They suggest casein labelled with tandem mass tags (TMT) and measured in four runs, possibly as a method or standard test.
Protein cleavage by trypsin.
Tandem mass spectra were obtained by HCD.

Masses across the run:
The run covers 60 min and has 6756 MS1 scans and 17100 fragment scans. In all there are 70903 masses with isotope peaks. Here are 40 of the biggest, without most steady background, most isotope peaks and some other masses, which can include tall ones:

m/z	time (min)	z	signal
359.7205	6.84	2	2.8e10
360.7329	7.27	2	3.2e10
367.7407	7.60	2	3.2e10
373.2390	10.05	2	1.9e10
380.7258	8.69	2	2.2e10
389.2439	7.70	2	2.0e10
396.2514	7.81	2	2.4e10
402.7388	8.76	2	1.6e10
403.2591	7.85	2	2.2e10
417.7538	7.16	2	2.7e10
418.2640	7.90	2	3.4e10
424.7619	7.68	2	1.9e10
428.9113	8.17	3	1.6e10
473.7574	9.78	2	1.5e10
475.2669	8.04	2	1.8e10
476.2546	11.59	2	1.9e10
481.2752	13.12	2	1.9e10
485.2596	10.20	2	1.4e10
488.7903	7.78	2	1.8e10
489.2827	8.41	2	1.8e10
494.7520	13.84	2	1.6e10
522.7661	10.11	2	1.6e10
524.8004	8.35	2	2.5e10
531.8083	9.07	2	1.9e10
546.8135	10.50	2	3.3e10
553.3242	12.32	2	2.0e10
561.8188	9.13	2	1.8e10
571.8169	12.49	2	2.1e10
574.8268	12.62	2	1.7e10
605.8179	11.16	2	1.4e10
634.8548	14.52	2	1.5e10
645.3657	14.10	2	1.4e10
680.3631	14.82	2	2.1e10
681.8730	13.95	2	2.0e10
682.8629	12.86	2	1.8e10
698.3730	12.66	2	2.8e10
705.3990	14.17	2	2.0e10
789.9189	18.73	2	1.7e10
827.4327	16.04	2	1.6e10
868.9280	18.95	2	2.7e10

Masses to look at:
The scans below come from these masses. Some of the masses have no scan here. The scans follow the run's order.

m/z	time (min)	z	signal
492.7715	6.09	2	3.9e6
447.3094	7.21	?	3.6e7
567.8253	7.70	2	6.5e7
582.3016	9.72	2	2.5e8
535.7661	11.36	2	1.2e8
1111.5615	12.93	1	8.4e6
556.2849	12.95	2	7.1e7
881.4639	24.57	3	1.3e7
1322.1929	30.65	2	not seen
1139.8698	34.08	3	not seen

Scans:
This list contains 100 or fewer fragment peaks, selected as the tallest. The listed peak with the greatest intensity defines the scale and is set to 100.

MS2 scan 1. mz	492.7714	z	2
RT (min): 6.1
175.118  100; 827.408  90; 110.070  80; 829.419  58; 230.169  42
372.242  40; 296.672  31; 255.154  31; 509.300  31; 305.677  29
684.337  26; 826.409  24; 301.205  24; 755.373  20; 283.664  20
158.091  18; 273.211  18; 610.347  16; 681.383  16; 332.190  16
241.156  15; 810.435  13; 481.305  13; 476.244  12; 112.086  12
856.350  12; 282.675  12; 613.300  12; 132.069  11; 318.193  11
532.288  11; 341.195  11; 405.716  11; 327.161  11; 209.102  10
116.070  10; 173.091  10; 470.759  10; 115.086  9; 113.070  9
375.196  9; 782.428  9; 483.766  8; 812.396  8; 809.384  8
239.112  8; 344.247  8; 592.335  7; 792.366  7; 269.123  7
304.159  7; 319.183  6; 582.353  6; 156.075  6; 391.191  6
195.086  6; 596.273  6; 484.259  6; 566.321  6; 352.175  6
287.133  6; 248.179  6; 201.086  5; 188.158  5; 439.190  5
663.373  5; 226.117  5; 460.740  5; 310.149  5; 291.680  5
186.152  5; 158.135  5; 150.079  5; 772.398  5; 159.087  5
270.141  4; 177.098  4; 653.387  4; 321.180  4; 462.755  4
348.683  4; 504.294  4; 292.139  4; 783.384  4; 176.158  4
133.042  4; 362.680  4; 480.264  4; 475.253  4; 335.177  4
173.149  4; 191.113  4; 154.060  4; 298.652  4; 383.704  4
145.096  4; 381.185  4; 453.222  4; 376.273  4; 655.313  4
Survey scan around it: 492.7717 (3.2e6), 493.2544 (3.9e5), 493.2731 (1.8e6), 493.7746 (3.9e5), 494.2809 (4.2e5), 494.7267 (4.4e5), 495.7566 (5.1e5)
Peptide call: [TMT6plex]-AAHTAER
Confidence in the match: 99%
Peak assignments: 175.118 -> y1, 110.070 -> immonium H, 230.169 -> cleaved tag, 372.242 -> b2, 296.672 -> b4-18^2, 509.300 -> b3, 305.677 -> b4^2, 684.337 -> y6, 301.205 -> b1, 158.091 -> y1-17, 273.211 -> a1, 610.347 -> b4, 681.383 -> b5, 332.190 -> b5-18^2, 481.305 -> a3, 476.244 -> y4, 112.086 -> immonium R-17, 613.300 -> y5, 341.195 -> b5^2, 405.716 -> b6^2, 209.102 -> internal-AH, 173.091 -> internal-TA, 375.196 -> y3, 483.766 -> precursor-18^2, 239.112 -> internal-HT, 344.247 -> a2, 592.335 -> b4-18, 304.159 -> y2, 582.353 -> a4, 596.273 -> y5-17, 484.259 -> precursor-17^2, 287.133 -> y2-17, 201.086 -> internal-AE, 439.190 -> internal-HTAE, 663.373 -> b5-18, 310.149 -> internal-AHT, 653.387 -> a5, 292.139 -> internal-AHT-18, 145.096 -> internal-TA-28, 381.185 -> internal-AHTA

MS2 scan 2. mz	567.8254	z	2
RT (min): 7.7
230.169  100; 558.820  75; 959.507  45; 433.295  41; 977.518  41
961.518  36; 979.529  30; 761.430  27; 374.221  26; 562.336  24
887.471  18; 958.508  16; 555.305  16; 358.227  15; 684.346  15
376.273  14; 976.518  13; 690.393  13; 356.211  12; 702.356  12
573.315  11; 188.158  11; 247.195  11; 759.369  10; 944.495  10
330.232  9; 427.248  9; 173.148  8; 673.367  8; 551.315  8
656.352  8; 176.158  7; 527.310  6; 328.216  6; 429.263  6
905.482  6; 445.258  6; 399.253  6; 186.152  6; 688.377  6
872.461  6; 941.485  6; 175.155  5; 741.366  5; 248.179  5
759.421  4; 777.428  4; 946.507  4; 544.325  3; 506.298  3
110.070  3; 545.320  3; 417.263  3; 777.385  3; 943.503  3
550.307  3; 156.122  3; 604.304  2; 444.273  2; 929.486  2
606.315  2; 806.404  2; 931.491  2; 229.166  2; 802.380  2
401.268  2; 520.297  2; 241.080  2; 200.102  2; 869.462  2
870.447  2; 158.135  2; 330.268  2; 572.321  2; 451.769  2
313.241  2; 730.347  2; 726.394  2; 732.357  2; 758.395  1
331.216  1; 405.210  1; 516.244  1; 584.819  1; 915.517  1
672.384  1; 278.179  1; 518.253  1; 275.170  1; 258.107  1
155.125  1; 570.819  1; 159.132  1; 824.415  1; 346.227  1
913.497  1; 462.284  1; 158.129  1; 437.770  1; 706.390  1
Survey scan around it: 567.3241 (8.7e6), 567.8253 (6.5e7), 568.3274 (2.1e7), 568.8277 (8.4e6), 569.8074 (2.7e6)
Peptide call: [TMT6plex]-GASAGEGK[TMT6plex]
Confidence in the match: 98%
Peak assignments: 230.169 -> cleaved tag, 558.820 -> precursor-18^2, 433.295 -> y2, 562.336 -> y3, 555.305 -> b5-18, 358.227 -> b2, 684.346 -> b6-18, 376.273 -> y1, 690.393 -> y5, 702.356 -> b6, 573.315 -> b5, 330.232 -> a2, 427.248 -> b3-18, 673.367 -> y5-17, 445.258 -> b3, 741.366 -> b7-18, 759.421 -> y6-18, 777.428 -> y6, 544.325 -> y3-18, 545.320 -> a5, 417.263 -> a3, 672.384 -> y5-18, 258.107 -> internal-AGE

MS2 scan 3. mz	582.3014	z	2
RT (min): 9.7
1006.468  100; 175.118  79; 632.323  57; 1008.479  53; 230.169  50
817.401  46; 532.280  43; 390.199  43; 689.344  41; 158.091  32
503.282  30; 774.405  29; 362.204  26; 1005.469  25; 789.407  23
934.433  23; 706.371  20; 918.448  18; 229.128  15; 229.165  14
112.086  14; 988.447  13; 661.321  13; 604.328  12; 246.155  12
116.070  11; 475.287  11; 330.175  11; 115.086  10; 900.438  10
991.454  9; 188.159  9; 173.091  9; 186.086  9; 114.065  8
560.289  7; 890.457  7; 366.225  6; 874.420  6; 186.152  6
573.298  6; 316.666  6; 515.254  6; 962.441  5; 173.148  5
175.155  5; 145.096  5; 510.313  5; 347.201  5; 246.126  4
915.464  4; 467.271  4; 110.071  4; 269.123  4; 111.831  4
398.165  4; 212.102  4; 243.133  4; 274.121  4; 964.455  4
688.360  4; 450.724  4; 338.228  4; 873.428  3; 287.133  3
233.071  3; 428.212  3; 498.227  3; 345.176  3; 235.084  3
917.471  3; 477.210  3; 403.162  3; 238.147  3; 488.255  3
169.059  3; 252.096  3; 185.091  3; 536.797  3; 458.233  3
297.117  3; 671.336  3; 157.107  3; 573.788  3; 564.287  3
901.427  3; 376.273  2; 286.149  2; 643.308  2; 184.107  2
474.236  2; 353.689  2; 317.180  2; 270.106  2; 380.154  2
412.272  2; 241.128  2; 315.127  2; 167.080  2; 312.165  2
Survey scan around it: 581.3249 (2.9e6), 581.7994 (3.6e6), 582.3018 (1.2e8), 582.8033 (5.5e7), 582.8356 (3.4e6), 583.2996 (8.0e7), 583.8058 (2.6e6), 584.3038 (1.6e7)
Peptide call: [TMT6plex]-C[Carbamidomethyl]LEGQTAR
Confidence in the match: 99%
Peak assignments: 175.118 -> y1, 632.323 -> b3, 230.169 -> cleaved tag, 817.401 -> b5, 532.280 -> y5, 390.199 -> b1, 689.344 -> b4, 158.091 -> y1-17, 503.282 -> b2, 774.405 -> y7, 362.204 -> a1, 789.407 -> a5, 918.448 -> b6, 229.128 -> y2-17, 112.086 -> immonium R-17, 661.321 -> y6, 604.328 -> a3, 246.155 -> y2, 475.287 -> a2, 330.175 -> y3-17, 900.438 -> b6-18, 173.091 -> internal-TA, 186.086 -> internal-GQ, 890.457 -> a6, 573.298 -> precursor-18^2, 515.254 -> y5-17, 145.096 -> internal-TA-28, 347.201 -> y3, 269.123 -> internal-GQT-18, 243.133 -> internal-LE, 287.133 -> internal-GQT, 428.212 -> internal-LEGQ, 458.233 -> y4-17, 297.117 -> internal-EGQ-18, 671.336 -> b4-18, 157.107 -> y1-18, 573.788 -> precursor-17^2, 901.427 -> b6-17, 643.308 -> y6-18, 315.127 -> internal-EGQ

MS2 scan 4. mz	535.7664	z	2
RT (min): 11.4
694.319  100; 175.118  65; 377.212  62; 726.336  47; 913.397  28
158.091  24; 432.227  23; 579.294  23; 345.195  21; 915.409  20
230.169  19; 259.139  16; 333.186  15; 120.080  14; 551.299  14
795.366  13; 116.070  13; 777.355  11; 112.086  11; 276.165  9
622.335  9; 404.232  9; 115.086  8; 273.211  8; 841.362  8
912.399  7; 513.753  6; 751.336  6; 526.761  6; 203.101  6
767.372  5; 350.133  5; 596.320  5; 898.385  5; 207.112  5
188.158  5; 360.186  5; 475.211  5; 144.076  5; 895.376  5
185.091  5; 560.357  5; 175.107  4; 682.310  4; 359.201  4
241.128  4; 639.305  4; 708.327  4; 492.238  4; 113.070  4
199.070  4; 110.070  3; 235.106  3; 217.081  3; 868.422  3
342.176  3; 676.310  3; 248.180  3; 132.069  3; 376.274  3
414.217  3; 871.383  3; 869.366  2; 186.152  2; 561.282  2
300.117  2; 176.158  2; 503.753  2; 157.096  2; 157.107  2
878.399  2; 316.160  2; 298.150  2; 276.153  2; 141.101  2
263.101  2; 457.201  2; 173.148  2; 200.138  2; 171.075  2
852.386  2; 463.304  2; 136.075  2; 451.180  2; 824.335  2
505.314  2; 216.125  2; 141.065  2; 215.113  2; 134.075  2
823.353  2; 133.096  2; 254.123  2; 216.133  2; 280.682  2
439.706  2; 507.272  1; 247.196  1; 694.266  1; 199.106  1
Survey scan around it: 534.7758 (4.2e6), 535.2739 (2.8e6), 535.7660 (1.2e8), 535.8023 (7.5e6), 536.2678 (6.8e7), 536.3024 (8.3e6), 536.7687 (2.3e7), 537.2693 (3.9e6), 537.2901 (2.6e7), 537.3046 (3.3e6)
Peptide call: [TMT6plex]-DSFDTTR
Confidence in the match: 99%
Peak assignments: 694.319 -> b4, 175.118 -> y1, 377.212 -> y3, 726.336 -> y6, 158.091 -> y1-17, 432.227 -> b2, 579.294 -> b3, 345.195 -> b1, 230.169 -> cleaved tag, 259.139 -> y2-17, 120.080 -> immonium F, 551.299 -> a3, 795.366 -> b5, 777.355 -> b5-18, 112.086 -> immonium R-17, 276.165 -> y2, 404.232 -> a2, 526.761 -> precursor-18^2, 203.101 -> internal-TT, 767.372 -> a5, 350.133 -> internal-SFD, 207.112 -> internal-SF-28, 360.186 -> y3-17, 475.211 -> y4-17, 185.091 -> internal-TT-18, 175.107 -> internal-TT-28, 359.201 -> y3-18, 639.305 -> y5, 708.327 -> y6-18, 492.238 -> y4, 199.070 -> internal-DT-18, 235.106 -> internal-SF, 217.081 -> internal-DT, 676.310 -> b4-18, 414.217 -> b2-18, 561.282 -> b3-18, 157.107 -> y1-18, 878.399 -> b6-18, 263.101 -> internal-FD, 451.180 -> internal-SFDT

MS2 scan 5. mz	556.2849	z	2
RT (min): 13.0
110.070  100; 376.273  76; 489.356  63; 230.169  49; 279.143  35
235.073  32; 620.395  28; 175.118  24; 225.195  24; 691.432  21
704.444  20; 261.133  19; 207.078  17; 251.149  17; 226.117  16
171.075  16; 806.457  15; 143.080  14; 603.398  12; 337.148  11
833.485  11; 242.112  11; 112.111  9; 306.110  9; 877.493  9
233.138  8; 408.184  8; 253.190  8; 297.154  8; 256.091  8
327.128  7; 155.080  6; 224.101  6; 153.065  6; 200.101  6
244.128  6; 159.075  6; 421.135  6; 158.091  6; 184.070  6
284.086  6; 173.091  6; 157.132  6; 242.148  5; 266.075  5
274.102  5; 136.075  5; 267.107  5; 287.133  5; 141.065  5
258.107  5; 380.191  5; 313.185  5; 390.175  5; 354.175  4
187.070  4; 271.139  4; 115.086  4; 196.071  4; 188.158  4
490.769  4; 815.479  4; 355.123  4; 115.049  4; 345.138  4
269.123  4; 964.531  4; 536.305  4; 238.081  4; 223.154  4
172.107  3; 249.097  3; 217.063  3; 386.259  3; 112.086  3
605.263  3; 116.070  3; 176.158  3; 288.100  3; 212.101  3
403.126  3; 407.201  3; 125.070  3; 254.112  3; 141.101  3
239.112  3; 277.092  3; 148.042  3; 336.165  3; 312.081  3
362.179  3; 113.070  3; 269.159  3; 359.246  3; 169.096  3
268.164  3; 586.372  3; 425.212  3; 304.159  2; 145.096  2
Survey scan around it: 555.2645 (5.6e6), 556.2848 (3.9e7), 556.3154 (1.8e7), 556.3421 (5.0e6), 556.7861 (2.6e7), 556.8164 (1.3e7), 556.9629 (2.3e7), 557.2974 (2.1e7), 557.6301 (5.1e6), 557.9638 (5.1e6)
Peptide call: M[Oxidation]SADAMLK[TMT6plex]
Confidence in the match: 99%
Peak assignments: 376.273 -> y1, 489.356 -> y2, 230.169 -> cleaved tag, 235.073 -> b2, 620.395 -> y3, 691.432 -> y4, 207.078 -> a2, 171.075 -> b2-64, 806.457 -> y5, 242.112 -> b3-64, 306.110 -> b3, 877.493 -> y6, 256.091 -> internal-SAD-18, 421.135 -> b4, 274.102 -> internal-SAD, 258.107 -> internal-ADA, 345.138 -> internal-SADA, 964.531 -> y7, 217.063 -> b2-18, 288.100 -> b3-18, 403.126 -> b4-18, 359.246 -> y1-17

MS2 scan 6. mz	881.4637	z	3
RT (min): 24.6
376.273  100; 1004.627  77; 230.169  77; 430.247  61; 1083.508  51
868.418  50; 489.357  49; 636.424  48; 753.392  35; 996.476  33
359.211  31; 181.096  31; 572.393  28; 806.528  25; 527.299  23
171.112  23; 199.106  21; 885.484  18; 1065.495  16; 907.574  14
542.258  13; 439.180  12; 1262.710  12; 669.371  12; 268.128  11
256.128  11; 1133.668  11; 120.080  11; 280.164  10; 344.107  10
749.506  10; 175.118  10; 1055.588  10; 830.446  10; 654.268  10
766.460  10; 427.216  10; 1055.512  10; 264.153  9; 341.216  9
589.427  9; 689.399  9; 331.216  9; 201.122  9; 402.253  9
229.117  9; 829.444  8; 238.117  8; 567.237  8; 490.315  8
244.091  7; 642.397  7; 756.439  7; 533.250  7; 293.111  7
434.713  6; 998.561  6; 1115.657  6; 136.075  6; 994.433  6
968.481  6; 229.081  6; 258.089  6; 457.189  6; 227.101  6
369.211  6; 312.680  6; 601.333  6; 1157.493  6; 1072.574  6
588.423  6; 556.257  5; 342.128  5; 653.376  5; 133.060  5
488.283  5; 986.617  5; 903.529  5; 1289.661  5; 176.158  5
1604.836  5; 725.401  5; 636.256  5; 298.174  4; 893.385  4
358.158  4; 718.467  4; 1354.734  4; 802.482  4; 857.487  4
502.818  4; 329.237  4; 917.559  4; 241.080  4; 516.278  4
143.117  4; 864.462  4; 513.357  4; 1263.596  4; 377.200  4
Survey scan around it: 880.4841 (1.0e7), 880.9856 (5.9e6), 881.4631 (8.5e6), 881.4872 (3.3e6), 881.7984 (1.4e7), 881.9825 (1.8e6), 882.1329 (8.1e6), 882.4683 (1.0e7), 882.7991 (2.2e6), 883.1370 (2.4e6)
Peptide call: [TMT6plex]-EAPPEDQSPTVEEPTGLFLK[TMT6plex]
Confidence in the match: 99%
Peak assignments: 376.273 -> y1, 1004.627 -> y7, 230.169 -> cleaved tag, 430.247 -> b2, 1083.508 -> b8, 868.418 -> b6, 489.357 -> y2, 636.424 -> y3, 753.392 -> b5, 996.476 -> b7, 359.211 -> b1, 181.096 -> internal-PT-18, 806.528 -> y5, 527.299 -> b3, 171.112 -> internal-GL, 199.106 -> internal-PT, 1065.495 -> b8-18, 907.574 -> y6, 439.180 -> internal-PPED, 1262.710 -> y9, 256.128 -> internal-PTG, 1133.668 -> y8, 120.080 -> immonium F, 280.164 -> internal-PTV-18, 749.506 -> y4, 654.268 -> internal-PPEDQS, 427.216 -> internal-PTVE, 1055.512 -> a8, 331.216 -> a1, 201.122 -> internal-TV, 402.253 -> a2, 229.117 -> internal-VE, 238.117 -> internal-PTG-18, 567.237 -> internal-PPEDQ, 244.091 -> internal-DQ, 1115.657 -> y8-18, 968.481 -> a7, 457.189 -> internal-EEPT, 227.101 -> internal-PE, 369.211 -> internal-PTGL, 556.257 -> internal-PTVEE, 342.128 -> internal-PED, 986.617 -> y7-18, 725.401 -> a5, 298.174 -> internal-PTV, 358.158 -> internal-VEE, 502.818 -> y7^2, 516.278 -> internal-PTGLF, 143.117 -> internal-GL-28, 1263.596 -> b10-18

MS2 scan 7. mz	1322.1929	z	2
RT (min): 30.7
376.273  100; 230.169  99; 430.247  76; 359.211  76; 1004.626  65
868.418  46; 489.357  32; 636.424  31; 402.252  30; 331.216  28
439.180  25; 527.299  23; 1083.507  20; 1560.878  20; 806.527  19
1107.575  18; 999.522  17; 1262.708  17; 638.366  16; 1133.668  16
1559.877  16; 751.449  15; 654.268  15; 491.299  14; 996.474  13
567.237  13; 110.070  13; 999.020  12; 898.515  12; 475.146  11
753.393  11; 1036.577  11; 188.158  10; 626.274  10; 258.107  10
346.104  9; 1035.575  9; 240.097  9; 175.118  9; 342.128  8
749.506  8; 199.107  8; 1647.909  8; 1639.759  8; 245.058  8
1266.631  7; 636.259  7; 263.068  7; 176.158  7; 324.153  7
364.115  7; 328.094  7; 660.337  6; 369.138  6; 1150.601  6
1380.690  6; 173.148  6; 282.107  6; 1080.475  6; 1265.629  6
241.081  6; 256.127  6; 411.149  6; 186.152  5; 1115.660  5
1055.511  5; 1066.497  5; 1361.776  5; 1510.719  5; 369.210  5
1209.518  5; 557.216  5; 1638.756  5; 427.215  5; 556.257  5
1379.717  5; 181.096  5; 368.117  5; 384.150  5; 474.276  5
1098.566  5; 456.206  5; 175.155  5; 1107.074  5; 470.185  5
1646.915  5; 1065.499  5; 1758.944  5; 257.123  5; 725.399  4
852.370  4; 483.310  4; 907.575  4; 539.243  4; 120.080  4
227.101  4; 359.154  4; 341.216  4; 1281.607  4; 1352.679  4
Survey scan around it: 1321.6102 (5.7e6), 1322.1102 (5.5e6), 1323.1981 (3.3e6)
Peptide call: [TMT6plex]-EAPPEDQSPTVEEPTGLFLK[TMT6plex] isolated at M+1
Confidence in the match: 99%
Peak assignments: 376.273 -> y1, 230.169 -> cleaved tag, 430.247 -> b2, 359.211 -> b1, 1004.626 -> y7, 868.418 -> b6, 489.357 -> y2, 636.424 -> y3, 402.252 -> a2, 331.216 -> a1, 439.180 -> internal-PPED, 527.299 -> b3, 1083.507 -> b8, 1560.878 -> y12+i, 806.527 -> y5, 1107.575 -> y18^2+i, 1262.708 -> y9, 1133.668 -> y8, 1559.877 -> y12, 654.268 -> internal-PPEDQS, 996.474 -> b7, 567.237 -> internal-PPEDQ, 753.393 -> b5, 342.128 -> internal-PED, 749.506 -> y4, 199.107 -> internal-PT, 1647.909 -> y13+i, 1639.759 -> b13+i, 324.153 -> internal-PPE, 256.127 -> internal-PTG, 1115.660 -> y8-18, 1055.511 -> a8, 1066.497 -> b8-18+i, 1361.776 -> y10, 369.210 -> internal-PTGL, 557.216 -> internal-PEDQS, 1638.756 -> b13, 427.215 -> internal-PTVE, 556.257 -> internal-PTVEE, 181.096 -> internal-PT-18, 1098.566 -> y18-17^2, 1107.074 -> y18^2, 470.185 -> internal-PEDQ, 1646.915 -> y13, 1065.499 -> b8-18, 725.399 -> a5, 907.575 -> y6, 120.080 -> immonium F, 227.101 -> internal-PE, 1281.607 -> b10

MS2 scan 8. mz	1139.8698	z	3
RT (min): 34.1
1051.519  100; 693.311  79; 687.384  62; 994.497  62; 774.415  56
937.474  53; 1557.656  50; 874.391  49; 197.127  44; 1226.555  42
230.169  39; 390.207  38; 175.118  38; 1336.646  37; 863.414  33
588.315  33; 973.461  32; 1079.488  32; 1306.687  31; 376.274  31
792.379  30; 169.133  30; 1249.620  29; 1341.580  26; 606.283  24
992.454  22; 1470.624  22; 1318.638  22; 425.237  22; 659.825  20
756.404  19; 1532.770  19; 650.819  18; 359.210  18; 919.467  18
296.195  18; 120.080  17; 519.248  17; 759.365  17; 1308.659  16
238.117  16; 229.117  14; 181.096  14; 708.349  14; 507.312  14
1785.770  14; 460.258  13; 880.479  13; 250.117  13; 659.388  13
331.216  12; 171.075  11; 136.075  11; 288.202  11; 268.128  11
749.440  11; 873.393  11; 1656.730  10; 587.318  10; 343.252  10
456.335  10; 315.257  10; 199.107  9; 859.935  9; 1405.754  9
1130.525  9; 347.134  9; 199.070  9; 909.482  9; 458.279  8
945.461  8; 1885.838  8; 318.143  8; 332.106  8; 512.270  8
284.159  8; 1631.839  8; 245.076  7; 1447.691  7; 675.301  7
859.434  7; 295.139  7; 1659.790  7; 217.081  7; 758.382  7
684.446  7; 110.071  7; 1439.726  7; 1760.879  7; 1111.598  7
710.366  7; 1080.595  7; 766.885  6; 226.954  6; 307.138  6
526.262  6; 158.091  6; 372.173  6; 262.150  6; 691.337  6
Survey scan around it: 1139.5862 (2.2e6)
Peptide call: [TMT6plex]-TEQVSYGGPTSPVVEVSEDFSEAVSSEGASR isolated at M+1
Confidence in the match: 99%
Peak assignments: 1051.519 -> b8, 693.311 -> y7, 687.384 -> b4, 994.497 -> b7, 774.415 -> b5, 937.474 -> b6, 1557.656 -> y15, 197.127 -> internal-PV, 1226.555 -> y12, 230.169 -> cleaved tag, 390.207 -> y4, 175.118 -> y1, 1336.646 -> b11, 863.414 -> y9, 588.315 -> b3, 1079.488 -> y11, 792.379 -> y8, 169.133 -> internal-PV-28, 1249.620 -> b10, 1341.580 -> y13, 606.283 -> y6, 992.454 -> y10, 1470.624 -> y14, 1318.638 -> b11-18, 425.237 -> internal-PVVE, 756.404 -> b5-18, 1532.770 -> b13, 919.467 -> b6-18, 296.195 -> internal-PVV, 120.080 -> immonium F, 519.248 -> y5, 1308.659 -> a11, 229.117 -> internal-VE, 181.096 -> internal-PT-18, 1785.770 -> y17, 460.258 -> b2, 659.388 -> a4, 331.216 -> b1, 136.075 -> immonium Y, 1656.730 -> y16, 199.107 -> internal-PT, 199.070 -> internal-SE-18, 909.482 -> a6, 332.106 -> internal-SED, 284.159 -> internal-SPV, 1631.839 -> b14, 245.076 -> internal-ED, 675.301 -> y7-18, 217.081 -> internal-SE, 1760.879 -> b15, 158.091 -> y1-17, 262.150 -> y2

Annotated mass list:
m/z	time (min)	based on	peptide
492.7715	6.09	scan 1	[TMT6plex]-AAHTAER
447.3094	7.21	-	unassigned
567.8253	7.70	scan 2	[TMT6plex]-GASAGEGK[TMT6plex]
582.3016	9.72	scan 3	[TMT6plex]-C[Carbamidomethyl]LEGQTAR
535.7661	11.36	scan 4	[TMT6plex]-DSFDTTR
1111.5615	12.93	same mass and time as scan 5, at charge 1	M[Oxidation]SADAMLK[TMT6plex]
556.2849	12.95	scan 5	M[Oxidation]SADAMLK[TMT6plex]
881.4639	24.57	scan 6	[TMT6plex]-EAPPEDQSPTVEEPTGLFLK[TMT6plex]
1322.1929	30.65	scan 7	[TMT6plex]-EAPPEDQSPTVEEPTGLFLK[TMT6plex] isolated at M+1
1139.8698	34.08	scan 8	[TMT6plex]-TEQVSYGGPTSPVVEVSEDFSEAVSSEGASR isolated at M+1